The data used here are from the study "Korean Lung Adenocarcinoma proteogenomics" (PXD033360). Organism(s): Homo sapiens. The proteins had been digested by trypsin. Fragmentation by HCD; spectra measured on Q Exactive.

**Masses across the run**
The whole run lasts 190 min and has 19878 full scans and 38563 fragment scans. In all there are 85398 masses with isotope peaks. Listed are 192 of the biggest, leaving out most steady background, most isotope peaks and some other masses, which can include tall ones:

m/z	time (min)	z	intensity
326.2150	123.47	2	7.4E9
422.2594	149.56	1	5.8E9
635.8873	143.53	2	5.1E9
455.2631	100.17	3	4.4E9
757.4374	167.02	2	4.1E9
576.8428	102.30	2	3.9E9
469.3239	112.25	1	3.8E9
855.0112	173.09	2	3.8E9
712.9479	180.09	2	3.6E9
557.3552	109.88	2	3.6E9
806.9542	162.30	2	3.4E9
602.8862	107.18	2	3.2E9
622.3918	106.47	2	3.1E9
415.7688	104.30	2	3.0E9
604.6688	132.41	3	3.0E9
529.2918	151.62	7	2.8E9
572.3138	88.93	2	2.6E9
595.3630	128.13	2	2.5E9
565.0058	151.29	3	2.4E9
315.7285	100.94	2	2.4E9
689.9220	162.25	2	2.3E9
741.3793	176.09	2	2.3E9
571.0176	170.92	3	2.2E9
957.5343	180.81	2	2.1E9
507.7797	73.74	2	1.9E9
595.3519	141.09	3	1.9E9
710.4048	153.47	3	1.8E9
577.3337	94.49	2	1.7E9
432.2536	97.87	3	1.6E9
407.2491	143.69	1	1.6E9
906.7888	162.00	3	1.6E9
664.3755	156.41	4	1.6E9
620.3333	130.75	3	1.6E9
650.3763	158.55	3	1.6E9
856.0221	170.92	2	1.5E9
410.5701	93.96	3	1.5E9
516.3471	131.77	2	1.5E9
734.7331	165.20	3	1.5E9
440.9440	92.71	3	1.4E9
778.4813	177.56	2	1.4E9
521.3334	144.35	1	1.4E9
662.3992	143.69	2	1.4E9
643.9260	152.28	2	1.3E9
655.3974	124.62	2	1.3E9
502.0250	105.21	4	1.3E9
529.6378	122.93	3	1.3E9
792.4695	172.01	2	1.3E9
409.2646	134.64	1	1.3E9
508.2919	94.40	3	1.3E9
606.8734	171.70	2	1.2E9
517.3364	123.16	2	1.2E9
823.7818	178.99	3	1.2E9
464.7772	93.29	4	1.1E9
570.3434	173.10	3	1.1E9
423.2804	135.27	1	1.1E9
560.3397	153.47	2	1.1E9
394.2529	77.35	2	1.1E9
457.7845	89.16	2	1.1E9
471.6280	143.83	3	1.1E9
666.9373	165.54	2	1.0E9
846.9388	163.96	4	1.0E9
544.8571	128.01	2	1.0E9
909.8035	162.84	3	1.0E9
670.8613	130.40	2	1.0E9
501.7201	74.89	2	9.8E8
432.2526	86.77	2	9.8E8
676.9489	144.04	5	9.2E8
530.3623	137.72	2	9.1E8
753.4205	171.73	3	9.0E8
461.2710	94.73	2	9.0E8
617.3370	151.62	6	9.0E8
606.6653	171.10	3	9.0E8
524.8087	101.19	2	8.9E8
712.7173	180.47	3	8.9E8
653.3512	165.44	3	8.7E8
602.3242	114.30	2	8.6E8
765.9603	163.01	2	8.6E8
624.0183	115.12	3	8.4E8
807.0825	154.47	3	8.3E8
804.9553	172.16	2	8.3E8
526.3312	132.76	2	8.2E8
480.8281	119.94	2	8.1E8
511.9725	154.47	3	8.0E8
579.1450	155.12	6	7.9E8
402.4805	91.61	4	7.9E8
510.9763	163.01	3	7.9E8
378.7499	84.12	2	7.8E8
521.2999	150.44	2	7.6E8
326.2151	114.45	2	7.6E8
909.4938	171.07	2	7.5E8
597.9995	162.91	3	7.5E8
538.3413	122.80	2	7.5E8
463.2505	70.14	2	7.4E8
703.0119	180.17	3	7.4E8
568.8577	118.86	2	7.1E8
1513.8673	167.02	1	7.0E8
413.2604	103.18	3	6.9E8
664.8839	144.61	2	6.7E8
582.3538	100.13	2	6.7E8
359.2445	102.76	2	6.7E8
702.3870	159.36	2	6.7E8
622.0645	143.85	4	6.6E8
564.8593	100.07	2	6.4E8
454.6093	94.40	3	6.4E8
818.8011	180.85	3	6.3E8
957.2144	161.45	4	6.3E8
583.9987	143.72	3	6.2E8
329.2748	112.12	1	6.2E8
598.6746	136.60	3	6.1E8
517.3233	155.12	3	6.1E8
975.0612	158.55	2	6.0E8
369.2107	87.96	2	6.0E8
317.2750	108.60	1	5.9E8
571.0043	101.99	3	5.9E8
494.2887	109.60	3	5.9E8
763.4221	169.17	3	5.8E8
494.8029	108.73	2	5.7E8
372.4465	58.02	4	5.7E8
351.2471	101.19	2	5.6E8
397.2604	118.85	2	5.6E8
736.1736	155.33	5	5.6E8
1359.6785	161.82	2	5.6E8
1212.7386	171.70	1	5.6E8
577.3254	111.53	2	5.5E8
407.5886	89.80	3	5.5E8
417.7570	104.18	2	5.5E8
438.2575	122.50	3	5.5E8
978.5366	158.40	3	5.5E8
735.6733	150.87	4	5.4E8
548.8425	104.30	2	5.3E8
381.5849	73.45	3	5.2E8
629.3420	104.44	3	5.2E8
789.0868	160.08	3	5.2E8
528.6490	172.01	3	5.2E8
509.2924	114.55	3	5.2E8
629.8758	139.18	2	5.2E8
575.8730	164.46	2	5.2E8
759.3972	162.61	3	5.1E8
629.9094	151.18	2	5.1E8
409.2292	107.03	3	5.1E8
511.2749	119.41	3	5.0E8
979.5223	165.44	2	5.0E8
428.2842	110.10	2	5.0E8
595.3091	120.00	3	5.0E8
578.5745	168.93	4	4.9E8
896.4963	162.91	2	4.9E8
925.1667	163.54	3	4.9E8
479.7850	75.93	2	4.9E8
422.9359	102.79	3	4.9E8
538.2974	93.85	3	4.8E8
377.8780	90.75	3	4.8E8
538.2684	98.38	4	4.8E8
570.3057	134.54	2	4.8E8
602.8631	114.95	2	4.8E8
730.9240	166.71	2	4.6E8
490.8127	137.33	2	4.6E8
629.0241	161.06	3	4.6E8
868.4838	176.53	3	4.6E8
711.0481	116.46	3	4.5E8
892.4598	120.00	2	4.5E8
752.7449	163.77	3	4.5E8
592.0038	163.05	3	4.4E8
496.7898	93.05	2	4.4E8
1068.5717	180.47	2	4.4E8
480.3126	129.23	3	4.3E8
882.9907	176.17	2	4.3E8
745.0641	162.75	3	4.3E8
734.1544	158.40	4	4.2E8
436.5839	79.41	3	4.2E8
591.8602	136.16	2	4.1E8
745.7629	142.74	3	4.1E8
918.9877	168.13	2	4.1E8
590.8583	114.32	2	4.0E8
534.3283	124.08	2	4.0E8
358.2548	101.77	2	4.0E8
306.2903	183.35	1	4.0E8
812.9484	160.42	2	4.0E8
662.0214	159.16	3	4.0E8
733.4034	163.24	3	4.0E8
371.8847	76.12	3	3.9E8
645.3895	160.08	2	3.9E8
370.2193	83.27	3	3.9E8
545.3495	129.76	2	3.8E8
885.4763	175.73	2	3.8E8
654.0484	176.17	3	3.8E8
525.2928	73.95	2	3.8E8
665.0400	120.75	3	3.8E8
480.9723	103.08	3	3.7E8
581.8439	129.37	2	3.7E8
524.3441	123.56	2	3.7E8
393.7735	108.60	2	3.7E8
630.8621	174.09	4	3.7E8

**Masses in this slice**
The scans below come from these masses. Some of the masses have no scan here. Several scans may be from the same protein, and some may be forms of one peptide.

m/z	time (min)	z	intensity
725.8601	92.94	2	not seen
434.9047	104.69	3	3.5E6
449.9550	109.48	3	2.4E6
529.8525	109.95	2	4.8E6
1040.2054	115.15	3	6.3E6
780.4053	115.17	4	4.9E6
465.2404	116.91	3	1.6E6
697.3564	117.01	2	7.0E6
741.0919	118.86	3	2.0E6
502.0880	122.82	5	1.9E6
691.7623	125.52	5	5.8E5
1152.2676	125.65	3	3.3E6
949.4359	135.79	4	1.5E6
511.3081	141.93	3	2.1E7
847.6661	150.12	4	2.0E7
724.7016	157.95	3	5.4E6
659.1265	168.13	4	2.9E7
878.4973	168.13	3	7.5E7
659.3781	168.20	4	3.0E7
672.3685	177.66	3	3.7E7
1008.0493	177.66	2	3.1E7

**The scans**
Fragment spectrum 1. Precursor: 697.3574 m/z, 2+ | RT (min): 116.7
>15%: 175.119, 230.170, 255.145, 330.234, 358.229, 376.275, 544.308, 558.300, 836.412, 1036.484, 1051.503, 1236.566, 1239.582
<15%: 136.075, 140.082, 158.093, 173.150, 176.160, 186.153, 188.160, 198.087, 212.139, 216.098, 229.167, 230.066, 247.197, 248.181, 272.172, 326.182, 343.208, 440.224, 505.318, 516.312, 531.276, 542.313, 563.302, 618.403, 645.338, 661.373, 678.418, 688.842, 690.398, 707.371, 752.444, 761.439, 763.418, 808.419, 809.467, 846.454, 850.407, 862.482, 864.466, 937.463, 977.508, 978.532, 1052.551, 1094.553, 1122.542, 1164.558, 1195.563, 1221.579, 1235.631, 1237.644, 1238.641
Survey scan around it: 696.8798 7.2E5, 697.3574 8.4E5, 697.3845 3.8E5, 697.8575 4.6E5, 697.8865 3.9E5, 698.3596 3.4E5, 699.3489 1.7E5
Peptide matches: {"[TMT6plex]-QWYETNAPR": 0.99}
From: Keratin, type I cytoskeletal 20 (KRT20, P35900) (or a close relative)
Assigned peaks: 136.075 imm. Y, 158.093 y1-NH3, 175.119 y1, 230.170 intact tag, 255.145 y2-NH3, 272.172 y2, 326.182 y3-NH3, 330.234 a1, 343.208 y3, 358.229 b1, 440.224 y4-NH3, 516.312 a2, 544.308 b2, 558.300 y5, 688.842 precursor-NH3++, 707.371 b3, 808.419 a4, 836.412 b4, 850.407 y7, 937.463 b5, 1036.484 y8, 1051.503 b6, 1094.553 a7, 1122.542 b7

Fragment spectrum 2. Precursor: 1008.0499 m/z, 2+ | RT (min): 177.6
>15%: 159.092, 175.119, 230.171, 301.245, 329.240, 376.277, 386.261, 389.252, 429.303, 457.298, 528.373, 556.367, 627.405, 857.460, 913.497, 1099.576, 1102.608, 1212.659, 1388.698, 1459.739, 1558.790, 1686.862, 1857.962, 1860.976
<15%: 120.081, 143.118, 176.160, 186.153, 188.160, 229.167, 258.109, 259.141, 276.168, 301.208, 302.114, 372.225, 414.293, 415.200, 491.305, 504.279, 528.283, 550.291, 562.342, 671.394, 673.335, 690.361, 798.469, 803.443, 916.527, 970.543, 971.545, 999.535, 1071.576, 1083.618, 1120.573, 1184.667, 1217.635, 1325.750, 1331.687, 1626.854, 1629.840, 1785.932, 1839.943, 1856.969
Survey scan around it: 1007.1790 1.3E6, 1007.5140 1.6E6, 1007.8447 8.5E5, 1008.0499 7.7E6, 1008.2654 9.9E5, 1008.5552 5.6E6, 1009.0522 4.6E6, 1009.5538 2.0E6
Peptide matches: {"[TMT6plex]-VGAVAGNDWLIWDITR": 0.99}
From: Nucleoporin Nup37 (NUP37, Q8NFH4)
Assigned peaks: 159.092 imm. W, 175.119 y1, 230.171 intact tag, 259.141 y2-NH3, 276.168 y2, 301.245 a1, 302.114 int DW, 329.240 b1, 372.225 y3-NH3, 386.261 b2, 389.252 y3, 415.200 int DWL, 429.303 a3, 457.298 b3, 504.279 y4, 528.283 int DWLI, 528.373 a4, 556.367 b4, 627.405 b5, 673.335 y5-NH3, 690.361 y5, 798.469 b7, 803.443 y6, 913.497 b8, 916.527 y7, 999.535 precursor-NH3++, 1071.576 a9, 1099.576 b9, 1102.608 y8, 1184.667 a10, 1212.659 b10, 1217.635 y9, 1325.750 b11, 1331.687 y10, 1388.698 y11, 1459.739 y12, 1626.854 b13, 1629.840 y14, 1686.862 y15

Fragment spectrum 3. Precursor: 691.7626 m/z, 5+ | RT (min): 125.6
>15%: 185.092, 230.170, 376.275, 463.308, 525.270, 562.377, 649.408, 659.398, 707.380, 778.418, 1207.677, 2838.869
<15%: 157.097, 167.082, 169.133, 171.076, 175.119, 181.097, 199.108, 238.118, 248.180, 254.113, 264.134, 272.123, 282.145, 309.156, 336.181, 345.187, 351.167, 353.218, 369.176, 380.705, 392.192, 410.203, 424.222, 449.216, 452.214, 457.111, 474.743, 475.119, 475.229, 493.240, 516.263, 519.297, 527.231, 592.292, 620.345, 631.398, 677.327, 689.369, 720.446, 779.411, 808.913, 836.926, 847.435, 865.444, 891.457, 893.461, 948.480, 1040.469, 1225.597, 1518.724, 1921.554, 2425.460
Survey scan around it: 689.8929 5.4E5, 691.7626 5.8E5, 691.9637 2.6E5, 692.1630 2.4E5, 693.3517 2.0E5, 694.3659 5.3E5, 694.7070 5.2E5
Peptide matches: {"[TMT6plex]-TSTTSASTTSTTPGPGTTPSPVPTTSTASVSK[TMT6plex] at M+1": 0.90}
From: Mucin-5AC (MUC5AC, P98088)
Assigned peaks: 157.097 int PS-CO, 167.082 int PS-H2O, 181.097 int TP-H2O, 185.092 int PS, 199.108 int TP, 230.170 intact tag, 264.134 int PSP-H2O, 282.145 int PSP, 309.156 int PGPG, 376.275 y1, 410.203 int PGPGT, 463.308 y2, 519.297 b3, 562.377 y3, 620.345 b4, 631.398 y4-H2O, 649.408 y4, 689.369 b5-H2O, 707.380 b5, 720.446 y5, 778.418 b6, 847.435 b7-H2O, 865.444 b7, 948.480 b8-H2O, 1207.677 y10

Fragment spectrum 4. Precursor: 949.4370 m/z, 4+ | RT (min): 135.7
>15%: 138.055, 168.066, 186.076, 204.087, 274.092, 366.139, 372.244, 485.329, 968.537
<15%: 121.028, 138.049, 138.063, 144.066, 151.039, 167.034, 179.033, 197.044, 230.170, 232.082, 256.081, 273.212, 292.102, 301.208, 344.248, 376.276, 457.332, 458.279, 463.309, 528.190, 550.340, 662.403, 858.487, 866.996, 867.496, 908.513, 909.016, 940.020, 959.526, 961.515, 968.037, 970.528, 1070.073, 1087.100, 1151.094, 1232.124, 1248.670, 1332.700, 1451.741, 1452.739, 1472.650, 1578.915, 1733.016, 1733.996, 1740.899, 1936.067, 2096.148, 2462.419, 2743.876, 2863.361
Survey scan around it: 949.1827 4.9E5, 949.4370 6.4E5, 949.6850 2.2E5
Peptide matches: {"[TMT6plex]-AAIPSALDTNSSK[TMT6plex] carrying about 2061 Da of N-glycan of unsettled composition, taking the precursor as the M+1 isotope peak": 0.90}
From: Galectin-3-binding protein (LGALS3BP, Q08380)
Assigned peaks: 138.055 HexNAc fragment oxonium, 144.066 HexNAc fragment oxonium, 168.066 HexNAc-2H2O oxonium, 186.076 HexNAc-H2O oxonium, 204.087 HexNAc oxonium, 230.170 intact tag, 273.212 a1, 301.208 b1, 344.248 a2, 366.139 HexHexNAc oxonium, 372.244 b2, 376.276 y1, 457.332 a3, 463.309 y2, 485.329 b3, 528.190 Hex2HexNAc oxonium, 550.340 y3, 866.996 Y0++, 867.496 Y0++ iso1, 968.537 Y1++, 1070.073 Y2++, 1151.094 Y3++, 1232.124 Y4++, 1248.670 y10, 1936.067 Y1

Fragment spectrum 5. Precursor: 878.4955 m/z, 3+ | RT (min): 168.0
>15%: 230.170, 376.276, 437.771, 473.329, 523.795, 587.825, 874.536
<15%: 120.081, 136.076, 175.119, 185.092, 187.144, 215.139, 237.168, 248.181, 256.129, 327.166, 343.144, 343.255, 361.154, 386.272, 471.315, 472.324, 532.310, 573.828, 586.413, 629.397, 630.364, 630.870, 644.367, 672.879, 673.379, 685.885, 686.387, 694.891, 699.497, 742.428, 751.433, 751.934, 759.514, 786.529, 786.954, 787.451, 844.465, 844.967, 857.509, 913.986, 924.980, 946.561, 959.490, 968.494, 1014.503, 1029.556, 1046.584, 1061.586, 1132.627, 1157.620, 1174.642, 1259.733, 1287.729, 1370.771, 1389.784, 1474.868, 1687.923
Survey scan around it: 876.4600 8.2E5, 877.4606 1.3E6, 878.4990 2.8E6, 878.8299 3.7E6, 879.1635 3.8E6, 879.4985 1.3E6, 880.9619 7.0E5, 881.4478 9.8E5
Peptide matches: {"[TMT6plex]-RLFLDGDQLTLADC[Carbamidomethyl]SLLPK[TMT6plex]": 0.99}
From: Chloride intracellular channel protein 2 (CLIC2, O15247)
Assigned peaks: 120.081 imm. F, 187.144 int LT-CO, 215.139 int LT, 230.170 intact tag, 237.168 y2++, 343.144 int C[Carbamidomethyl]SL-H2O, 361.154 int C[Carbamidomethyl]SL, 376.276 y1, 386.272 b1, 437.771 b5++, 473.329 y2, 523.795 b7++, 586.413 y3, 587.825 b8++, 629.397 b3-NH3, 644.367 b9++, 685.885 b10-H2O++, 686.387 b10-H2O++ iso1, 694.891 b10++, 699.497 y4, 742.428 b11-H2O++, 751.433 b11++, 751.934 b11++ iso1, 759.514 b4, 786.529 y5, 786.954 b12++, 787.451 b12++ iso1, 844.465 b13++, 844.967 b13++ iso1, 857.509 b5-NH3, 874.536 b5, 946.561 y6, 959.490 b15-NH3++, 1029.556 b7-NH3, 1046.584 b7, 1061.586 y7, 1132.627 y8, 1157.620 b8-NH3, 1174.642 b8, 1259.733 a9, 1287.729 b9, 1370.771 b10-H2O, 1687.923 b13

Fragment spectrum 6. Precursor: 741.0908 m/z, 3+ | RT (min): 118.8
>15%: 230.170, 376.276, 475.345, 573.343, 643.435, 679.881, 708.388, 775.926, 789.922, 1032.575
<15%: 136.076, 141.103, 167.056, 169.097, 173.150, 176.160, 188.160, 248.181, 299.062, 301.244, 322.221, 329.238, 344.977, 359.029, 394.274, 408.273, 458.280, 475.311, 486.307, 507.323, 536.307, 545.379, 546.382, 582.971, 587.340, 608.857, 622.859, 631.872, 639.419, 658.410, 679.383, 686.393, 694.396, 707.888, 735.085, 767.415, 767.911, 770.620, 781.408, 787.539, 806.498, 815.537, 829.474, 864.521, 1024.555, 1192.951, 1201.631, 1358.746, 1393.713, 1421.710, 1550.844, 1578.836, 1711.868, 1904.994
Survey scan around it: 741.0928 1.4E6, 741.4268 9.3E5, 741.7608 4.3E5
Peptide matches: {"[TMT6plex]-VEK[TMT6plex]PTC[Carbamidomethyl]ANGYPAVK[TMT6plex]": 0.99}
From: Mucin-5AC (MUC5AC, P98088)
Assigned peaks: 136.076 imm. Y, 141.103 int PA-CO, 169.097 int PA, 230.170 intact tag, 301.244 a1, 322.221 y4++, 329.238 b1, 376.276 y1, 408.273 b3++, 458.280 b2, 475.345 y2, 507.323 b5++, 546.382 y3, 587.340 b6++, 622.859 b7++, 643.435 y4, 679.881 b8++, 708.388 b9++, 735.085 precursor-H2O+++, 781.408 b10-NH3++, 787.539 a3, 789.922 b10++, 806.498 y5, 815.537 b3, 1358.746 b8, 1550.844 a10, 1578.836 b10

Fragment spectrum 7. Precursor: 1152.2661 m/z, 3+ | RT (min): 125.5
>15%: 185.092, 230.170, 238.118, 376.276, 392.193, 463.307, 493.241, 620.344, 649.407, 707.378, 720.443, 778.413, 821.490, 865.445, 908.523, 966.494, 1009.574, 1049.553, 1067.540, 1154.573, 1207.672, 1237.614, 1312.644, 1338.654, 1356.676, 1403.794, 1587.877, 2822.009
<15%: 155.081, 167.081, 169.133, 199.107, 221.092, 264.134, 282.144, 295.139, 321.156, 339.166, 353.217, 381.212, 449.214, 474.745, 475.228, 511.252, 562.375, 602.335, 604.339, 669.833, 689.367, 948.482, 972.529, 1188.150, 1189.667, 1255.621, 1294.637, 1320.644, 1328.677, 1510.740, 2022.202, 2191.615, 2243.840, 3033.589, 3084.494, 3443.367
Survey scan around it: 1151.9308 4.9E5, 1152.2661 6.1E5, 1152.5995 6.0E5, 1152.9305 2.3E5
Peptide matches: {"[TMT6plex]-TSTTSASTTSTTPGPGTTPSPVPTTSTASVSK[TMT6plex] at M+1": 0.99}
From: Mucin-5AC (MUC5AC, P98088)
Assigned peaks: 155.081 int PG, 167.081 int PS-H2O, 185.092 int PS, 199.107 int TP, 230.170 intact tag, 264.134 int PSP-H2O, 282.144 int PSP, 376.276 y1, 381.212 int PSPV, 463.307 y2, 511.252 int PGPGTT, 562.375 y3, 602.335 b4-H2O, 604.339 y10++, 620.344 b4, 649.407 y4, 689.367 b5-H2O, 707.378 b5, 720.443 y5, 778.413 b6, 821.490 y6, 865.445 b7, 908.523 y7, 948.482 b8-H2O, 966.494 b8, 972.529 y18++, 1009.574 y8, 1067.540 b9, 1154.573 b10, 1189.667 y10-H2O, 1207.672 y10, 1237.614 b11-H2O, 1255.621 b11, 1328.677 a12, 1338.654 b12-H2O, 1356.676 b12, 1403.794 y12, 1510.740 b14, 1587.877 y14

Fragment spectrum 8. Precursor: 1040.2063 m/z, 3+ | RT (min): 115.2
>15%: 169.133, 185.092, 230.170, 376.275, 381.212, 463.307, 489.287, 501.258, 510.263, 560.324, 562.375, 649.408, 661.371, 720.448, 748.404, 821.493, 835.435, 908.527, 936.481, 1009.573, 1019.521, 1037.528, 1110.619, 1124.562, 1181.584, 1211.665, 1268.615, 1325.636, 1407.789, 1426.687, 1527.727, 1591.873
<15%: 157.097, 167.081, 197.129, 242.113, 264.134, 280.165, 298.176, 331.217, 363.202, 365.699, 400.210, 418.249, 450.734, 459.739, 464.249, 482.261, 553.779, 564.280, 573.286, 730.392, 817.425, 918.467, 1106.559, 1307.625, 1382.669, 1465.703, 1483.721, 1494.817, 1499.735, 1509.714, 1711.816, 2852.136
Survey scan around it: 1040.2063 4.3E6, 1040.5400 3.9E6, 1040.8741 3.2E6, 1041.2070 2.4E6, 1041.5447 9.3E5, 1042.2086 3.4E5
Peptide matches: {"[TMT6plex]-TSAATSSTTSGSGTTPSPVTTTSTASVSK[TMT6plex]": 0.99}
From: Mucin-5AC (MUC5AC, P98088)
Assigned peaks: 157.097 int PS-CO, 167.081 int PS-H2O, 169.133 int PV-CO, 185.092 int PS, 197.129 int PV, 230.170 intact tag, 280.165 int PVT-H2O, 298.176 int PVT, 331.217 b1, 376.275 y1, 381.212 int PSPV, 418.249 b2, 463.307 y2, 482.261 int PSPVT, 489.287 b3, 560.324 b4, 562.375 y3, 649.408 y4, 661.371 b5, 720.448 y5, 730.392 b6-H2O, 748.404 b6, 817.425 b7-H2O, 821.493 y6, 835.435 b7, 908.527 y7, 918.467 b8-H2O, 936.481 b8, 1009.573 y8, 1019.521 b9-H2O, 1037.528 b9, 1106.559 b10-H2O, 1110.619 y9, 1124.562 b10, 1181.584 b11, 1211.665 y10, 1268.615 b12, 1307.625 b13-H2O, 1325.636 b13, 1407.789 y12, 1426.687 b14, 1494.817 y13, 1499.735 a15, 1509.714 b15-H2O, 1527.727 b15, 1591.873 y14, 1711.816 b17

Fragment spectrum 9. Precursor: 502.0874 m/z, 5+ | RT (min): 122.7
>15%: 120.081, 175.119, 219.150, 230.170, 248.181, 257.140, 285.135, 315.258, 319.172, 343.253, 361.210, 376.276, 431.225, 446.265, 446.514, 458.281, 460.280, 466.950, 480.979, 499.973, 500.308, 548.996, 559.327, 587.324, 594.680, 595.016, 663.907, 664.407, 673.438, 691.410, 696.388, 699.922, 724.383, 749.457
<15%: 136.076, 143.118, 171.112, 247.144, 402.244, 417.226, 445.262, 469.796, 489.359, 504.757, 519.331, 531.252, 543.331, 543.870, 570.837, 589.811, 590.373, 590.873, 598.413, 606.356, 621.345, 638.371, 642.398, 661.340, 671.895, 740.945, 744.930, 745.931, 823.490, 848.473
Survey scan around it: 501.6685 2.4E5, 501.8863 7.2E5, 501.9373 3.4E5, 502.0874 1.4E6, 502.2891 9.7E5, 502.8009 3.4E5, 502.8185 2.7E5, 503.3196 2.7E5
Peptide matches: {"[TMT6plex]-IDEHHFVAVALRK[TMT6plex]PDGSR at M+1": 0.99}
From: L-aminoadipate-semialdehyde dehydrogenase-phosphopantetheinyl transferase (AASDHPPT, Q9NRN7)
Assigned peaks: 120.081 imm. F, 143.118 int VA-CO, 171.112 int VA, 175.119 y1, 219.150 int FV-CO, 230.170 intact tag, 247.144 int FV, 257.140 int HF-CO, 285.135 int HF, 315.258 a1, 319.172 y3, 343.253 b1, 431.225 b5++, 458.281 b2, 466.950 y11+++, 499.973 y12+++, 500.308 y12+++ iso1, 504.757 b6++, 531.252 y5, 548.996 y13+++, 559.327 a3, 570.837 y8-NH3++, 587.324 b3, 589.811 b8++, 594.680 y14+++, 595.016 y14+++ iso1, 606.356 y9-NH3++, 664.407 y10++, 691.410 b14+++, 696.388 a4, 699.922 y11++, 724.383 b4, 740.945 y12-NH3++, 749.457 y12++

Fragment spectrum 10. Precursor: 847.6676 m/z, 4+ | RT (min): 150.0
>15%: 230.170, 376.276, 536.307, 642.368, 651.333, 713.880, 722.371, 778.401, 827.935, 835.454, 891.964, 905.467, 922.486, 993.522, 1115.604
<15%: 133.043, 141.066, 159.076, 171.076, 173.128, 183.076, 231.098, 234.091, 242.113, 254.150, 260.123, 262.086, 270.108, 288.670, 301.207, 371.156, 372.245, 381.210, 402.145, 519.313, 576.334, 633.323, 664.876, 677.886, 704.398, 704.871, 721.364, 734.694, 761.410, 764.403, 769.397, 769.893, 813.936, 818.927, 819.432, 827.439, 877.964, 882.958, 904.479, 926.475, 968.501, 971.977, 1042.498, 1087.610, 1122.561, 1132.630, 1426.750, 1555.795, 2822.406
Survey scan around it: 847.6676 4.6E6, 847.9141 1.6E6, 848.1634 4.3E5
Peptide matches: {"[TMT6plex]-AAFGQGSGPIM[Oxidation]LDEVQC[Carbamidomethyl]TGTEASLADC[Carbamidomethyl]K[TMT6plex]": 0.90}
From: Galectin-3-binding protein (LGALS3BP, Q08380)
Assigned peaks: 133.043 imm. C(cam), 141.066 int TG-H2O, 159.076 int TG, 230.170 intact tag, 231.098 int TE, 234.091 int C[Carbamidomethyl]T-CO, 242.113 int SGP, 260.123 int TGT, 262.086 int C[Carbamidomethyl]T, 301.207 b1, 372.245 b2, 376.276 y1, 519.313 b3, 536.307 y2, 576.334 b4, 633.323 y3-H2O, 651.333 y3, 704.398 b5, 722.371 y4, 761.410 b6, 835.454 y5, 904.479 y6-H2O, 905.467 b8, 922.486 y6, 993.522 y7, 1087.610 a10, 1115.604 b10, 1122.561 y8, 1426.750 b13-CH4SO, 1555.795 b14-CH4SO

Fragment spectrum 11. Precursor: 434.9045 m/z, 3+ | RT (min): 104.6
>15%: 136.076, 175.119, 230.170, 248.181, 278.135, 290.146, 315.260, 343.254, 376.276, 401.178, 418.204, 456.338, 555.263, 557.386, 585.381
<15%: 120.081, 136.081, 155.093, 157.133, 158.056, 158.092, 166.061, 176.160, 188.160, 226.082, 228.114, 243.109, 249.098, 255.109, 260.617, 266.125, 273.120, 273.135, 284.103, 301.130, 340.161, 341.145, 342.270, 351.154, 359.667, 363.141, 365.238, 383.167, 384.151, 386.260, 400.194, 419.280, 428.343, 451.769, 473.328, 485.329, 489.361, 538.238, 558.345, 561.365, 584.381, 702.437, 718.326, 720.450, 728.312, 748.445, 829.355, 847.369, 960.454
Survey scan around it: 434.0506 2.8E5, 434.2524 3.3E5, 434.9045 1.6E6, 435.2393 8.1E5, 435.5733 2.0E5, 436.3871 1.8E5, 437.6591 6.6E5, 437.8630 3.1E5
Peptide matches: {"[TMT6plex]-ILEYHQDR": 0.99}
From: Mucin-5AC (MUC5AC, P98088)
Assigned peaks: 136.076 imm. Y, 158.092 y1-NH3, 175.119 y1, 230.170 intact tag, 266.125 int HQ, 273.120 y2-NH3, 273.135 int YH-CO, 278.135 y4++, 290.146 y2, 301.130 int YH, 315.260 a1, 343.254 b1, 351.154 y5-NH3++, 359.667 y5++, 400.194 y3-H2O, 401.178 y3-NH3, 418.204 y3, 428.343 a2, 456.338 b2, 538.238 y4-NH3, 555.263 y4, 557.386 a3, 585.381 b3, 718.326 y5, 720.450 a4, 748.445 b4, 829.355 y6-H2O, 847.369 y6, 960.454 y7

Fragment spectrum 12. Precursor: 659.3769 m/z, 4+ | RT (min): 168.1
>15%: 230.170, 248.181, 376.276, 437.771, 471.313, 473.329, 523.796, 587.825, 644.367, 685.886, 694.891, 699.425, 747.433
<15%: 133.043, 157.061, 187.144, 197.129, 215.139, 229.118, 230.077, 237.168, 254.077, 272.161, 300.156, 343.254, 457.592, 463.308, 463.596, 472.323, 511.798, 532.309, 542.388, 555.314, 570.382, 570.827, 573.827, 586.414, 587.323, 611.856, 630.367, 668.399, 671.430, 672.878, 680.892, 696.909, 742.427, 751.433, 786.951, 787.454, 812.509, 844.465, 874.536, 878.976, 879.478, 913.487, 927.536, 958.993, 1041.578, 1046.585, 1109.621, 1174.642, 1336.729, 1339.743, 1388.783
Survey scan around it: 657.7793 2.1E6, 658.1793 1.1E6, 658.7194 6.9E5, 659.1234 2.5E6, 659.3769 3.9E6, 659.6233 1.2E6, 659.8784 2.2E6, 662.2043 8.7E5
Peptide matches: {"[TMT6plex]-RLFLDGDQLTLADC[Carbamidomethyl]SLLPK[TMT6plex] at M+1": 0.99}
From: Chloride intracellular channel protein 2 (CLIC2, O15247)
Assigned peaks: 133.043 imm. C(cam), 187.144 int LT-CO, 197.129 int LT-H2O, 215.139 int LT, 229.118 int LD, 230.170 intact tag, 237.168 y2++, 300.156 int LAD, 376.276 y1, 437.771 b5++, 473.329 y2, 523.796 b7++, 586.414 y3, 587.825 b8++, 644.367 b9++, 685.886 b10-H2O++, 694.891 b10++, 742.427 b11-H2O++, 751.433 b11++, 786.951 b12++, 787.454 b12++ iso1, 844.465 b13++, 874.536 b5, 958.993 b15-H2O++, 1046.585 b7, 1174.642 b8, 1388.783 b10

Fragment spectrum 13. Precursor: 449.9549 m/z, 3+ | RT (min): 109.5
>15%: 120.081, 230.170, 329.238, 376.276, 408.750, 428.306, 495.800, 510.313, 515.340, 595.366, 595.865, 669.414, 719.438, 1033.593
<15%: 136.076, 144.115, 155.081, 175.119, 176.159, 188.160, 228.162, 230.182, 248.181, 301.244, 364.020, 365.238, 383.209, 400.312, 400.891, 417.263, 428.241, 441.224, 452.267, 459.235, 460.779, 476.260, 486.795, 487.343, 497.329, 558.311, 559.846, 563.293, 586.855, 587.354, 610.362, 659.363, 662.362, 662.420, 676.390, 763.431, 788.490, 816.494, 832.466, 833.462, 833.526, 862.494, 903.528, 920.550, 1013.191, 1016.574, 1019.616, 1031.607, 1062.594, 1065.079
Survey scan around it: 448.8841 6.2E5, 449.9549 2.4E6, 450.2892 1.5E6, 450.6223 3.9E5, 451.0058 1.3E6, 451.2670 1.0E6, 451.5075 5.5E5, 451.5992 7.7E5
Peptide matches: {"[TMT6plex]-VVSPGFRK[TMT6plex]": 0.99}
From: Mucin-5AC (MUC5AC, P98088)
Assigned peaks: 120.081 imm. F, 155.081 int PG, 230.170 intact tag, 301.244 a1, 329.238 b1, 376.276 y1, 400.312 a2, 408.750 y5-NH3++, 417.263 y5++, 428.306 b2, 452.267 y6-NH3++, 460.779 y6++, 486.795 b7++, 487.343 a3, 497.329 b3-H2O, 510.313 y7++, 515.340 b3, 662.420 y3-NH3, 669.414 b5, 719.438 y4-NH3, 833.526 y5, 903.528 y6-NH3, 920.550 y6, 1019.616 y7

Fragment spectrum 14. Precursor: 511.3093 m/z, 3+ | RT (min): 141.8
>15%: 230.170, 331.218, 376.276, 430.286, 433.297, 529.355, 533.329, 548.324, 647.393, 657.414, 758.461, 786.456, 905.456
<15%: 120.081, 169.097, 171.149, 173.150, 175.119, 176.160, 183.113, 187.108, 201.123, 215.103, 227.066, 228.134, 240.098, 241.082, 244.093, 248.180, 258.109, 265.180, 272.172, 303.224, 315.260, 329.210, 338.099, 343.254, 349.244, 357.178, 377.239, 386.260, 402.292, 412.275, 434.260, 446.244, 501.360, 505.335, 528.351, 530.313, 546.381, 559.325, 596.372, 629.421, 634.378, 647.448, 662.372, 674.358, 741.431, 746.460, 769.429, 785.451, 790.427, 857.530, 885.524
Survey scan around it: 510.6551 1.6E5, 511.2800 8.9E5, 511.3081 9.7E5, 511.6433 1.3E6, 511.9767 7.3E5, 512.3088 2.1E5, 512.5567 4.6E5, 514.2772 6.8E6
Peptide matches: {"[TMT6plex]-TVVQEVVDGK[TMT6plex]": 0.99}
From: Keratin, type I cytoskeletal 20 (KRT20, P35900) (or a close relative)
Assigned peaks: 187.108 int VD-CO, 215.103 int VD, 228.134 int VQ, 230.170 intact tag, 240.098 int QE-H2O, 258.109 int QE, 303.224 a1, 331.218 b1, 357.178 int VQE, 376.276 y1, 402.292 a2, 412.275 b2-H2O, 430.286 b2, 433.297 y2, 501.360 a3, 529.355 b3, 530.313 y3-H2O, 548.324 y3, 629.421 a4, 647.393 y4, 657.414 b4, 746.460 y5, 758.461 a5, 769.429 b5-NH3, 786.456 b5, 857.530 a6, 885.524 b6

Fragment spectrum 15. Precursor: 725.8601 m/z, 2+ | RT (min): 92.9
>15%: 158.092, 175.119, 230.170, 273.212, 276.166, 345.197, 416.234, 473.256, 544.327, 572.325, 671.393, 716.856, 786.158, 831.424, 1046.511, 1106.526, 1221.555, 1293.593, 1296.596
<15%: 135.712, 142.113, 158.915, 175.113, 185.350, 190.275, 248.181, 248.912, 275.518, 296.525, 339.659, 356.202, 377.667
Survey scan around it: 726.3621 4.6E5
Peptide matches: {"[TMT6plex]-DAGVVC[Carbamidomethyl]TNETR": 0.99}
From: Galectin-3-binding protein (LGALS3BP, Q08380)
Assigned peaks: 158.092 y1-NH3, 175.119 y1, 230.170 intact tag, 276.166 y2, 345.197 b1, 416.234 b2, 473.256 b3, 544.327 a4, 572.325 b4, 671.393 b5, 716.856 precursor-H2O++, 831.424 b6, 1046.511 b8, 1106.526 y10

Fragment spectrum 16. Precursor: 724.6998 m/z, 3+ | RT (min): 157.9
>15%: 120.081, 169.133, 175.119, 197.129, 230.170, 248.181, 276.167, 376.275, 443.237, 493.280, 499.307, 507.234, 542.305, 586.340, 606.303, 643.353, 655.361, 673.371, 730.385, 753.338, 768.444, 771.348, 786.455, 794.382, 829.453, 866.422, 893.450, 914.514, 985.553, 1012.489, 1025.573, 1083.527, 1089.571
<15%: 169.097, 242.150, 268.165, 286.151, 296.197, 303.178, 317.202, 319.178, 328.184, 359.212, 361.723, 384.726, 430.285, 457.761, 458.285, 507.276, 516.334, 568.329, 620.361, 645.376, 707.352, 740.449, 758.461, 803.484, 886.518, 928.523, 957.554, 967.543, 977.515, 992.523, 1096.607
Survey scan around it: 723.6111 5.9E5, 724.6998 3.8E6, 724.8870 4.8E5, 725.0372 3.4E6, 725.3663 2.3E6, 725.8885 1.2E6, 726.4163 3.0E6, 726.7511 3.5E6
Peptide matches: {"[TMT6plex]-SLS[Phospho]SSLQAPVVSTVGM[Oxidation]QR": 0.90, "[TMT6plex]-SLSS[Phospho]SLQAPVVSTVGM[Oxidation]QR": 0.05}
The doubt is over which residue is modified.
From: Keratin, type I cytoskeletal 20 (KRT20, P35900) (or a close relative)
Assigned peaks (best match): 175.119 y1, 230.170 intact tag, 268.165 int APV, 286.151 y2-NH3, 296.197 int PVV, 303.178 y2, 317.202 b1, 430.285 b2, 443.237 y4-CH4SO, 499.307 b3-H3PO4, 507.234 y4, 542.305 y5-CH4SO, 586.340 b4-H3PO4, 606.303 y5, 643.353 y6-CH4SO, 673.371 b5-H3PO4, 707.352 y6, 730.385 y7-CH4SO, 753.338 b5-H2O, 771.348 b5, 786.455 b6-H3PO4, 794.382 y7, 829.453 y8-CH4SO, 866.422 b6-H2O, 893.450 y8, 914.514 b7-H3PO4, 928.523 y9-CH4SO, 985.553 b8-H3PO4, 992.523 y9, 1012.489 b7, 1025.573 y10-CH4SO, 1083.527 b8, 1089.571 y10, 1096.607 y11-CH4SO

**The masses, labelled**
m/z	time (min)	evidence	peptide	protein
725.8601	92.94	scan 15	[TMT6plex]-DAGVVC[Carbamidomethyl]TNETR	LGALS3BP
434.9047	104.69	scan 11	[TMT6plex]-ILEYHQDR	MUC5AC
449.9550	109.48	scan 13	[TMT6plex]-VVSPGFRK[TMT6plex]	MUC5AC
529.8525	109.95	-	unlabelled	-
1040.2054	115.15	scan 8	[TMT6plex]-TSAATSSTTSGSGTTPSPVTTTSTASVSK[TMT6plex]	MUC5AC
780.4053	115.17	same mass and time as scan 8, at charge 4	[TMT6plex]-TSAATSSTTSGSGTTPSPVTTTSTASVSK[TMT6plex]	MUC5AC
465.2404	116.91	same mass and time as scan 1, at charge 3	[TMT6plex]-QWYETNAPR	KRT20 (or a close relative)
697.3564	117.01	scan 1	[TMT6plex]-QWYETNAPR	KRT20 (or a close relative)
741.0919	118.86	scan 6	[TMT6plex]-VEK[TMT6plex]PTC[Carbamidomethyl]ANGYPAVK[TMT6plex]	MUC5AC
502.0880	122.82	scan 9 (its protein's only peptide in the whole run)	[TMT6plex]-IDEHHFVAVALRK[TMT6plex]PDGSR at M+1	AASDHPPT (rests on one peptide)
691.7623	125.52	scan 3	[TMT6plex]-TSTTSASTTSTTPGPGTTPSPVPTTSTASVSK[TMT6plex] at M+1	MUC5AC
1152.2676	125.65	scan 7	[TMT6plex]-TSTTSASTTSTTPGPGTTPSPVPTTSTASVSK[TMT6plex] at M+1	MUC5AC
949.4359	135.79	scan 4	[TMT6plex]-AAIPSALDTNSSK[TMT6plex] carrying about 2061 Da of N-glycan of unsettled composition, taking the precursor as the M+1 isotope peak	LGALS3BP
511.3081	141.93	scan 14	[TMT6plex]-TVVQEVVDGK[TMT6plex]	KRT20 (or a close relative)
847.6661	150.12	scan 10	[TMT6plex]-AAFGQGSGPIM[Oxidation]LDEVQC[Carbamidomethyl]TGTEASLADC[Carbamidomethyl]K[TMT6plex]	LGALS3BP
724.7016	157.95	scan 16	[TMT6plex]-SLS[Phospho]SSLQAPVVSTVGM[Oxidation]QR (site uncertain)	KRT20 (or a close relative)
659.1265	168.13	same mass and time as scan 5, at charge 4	[TMT6plex]-RLFLDGDQLTLADC[Carbamidomethyl]SLLPK[TMT6plex]	CLIC2
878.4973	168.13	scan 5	[TMT6plex]-RLFLDGDQLTLADC[Carbamidomethyl]SLLPK[TMT6plex]	CLIC2
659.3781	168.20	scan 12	[TMT6plex]-RLFLDGDQLTLADC[Carbamidomethyl]SLLPK[TMT6plex] at M+1	CLIC2
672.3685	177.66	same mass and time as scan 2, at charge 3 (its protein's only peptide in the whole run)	[TMT6plex]-VGAVAGNDWLIWDITR	NUP37 (rests on one peptide)
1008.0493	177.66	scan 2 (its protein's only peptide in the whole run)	[TMT6plex]-VGAVAGNDWLIWDITR	NUP37 (rests on one peptide)

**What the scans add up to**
- Scans 1, 14 and 16: 3 peptides of Keratin, type I cytoskeletal 20 (KRT20, P35900). These scans cover residues 11-28, 104-112 and 402-411 of its 424 residues.
- Scans 3, 6, 7, 8, 11 and 13: 5 peptides of Mucin-5AC (MUC5AC, P98088). These scans cover residues 3170-3201, 3471-3499, 4891-4904, 4980-4987 and 5009-5016 of its 5654 residues.
- Scans 4, 10 and 15: 3 peptides of Galectin-3-binding protein (LGALS3BP, Q08380). These scans cover residues 77-104, 118-128 and 542-554 of its 585 residues.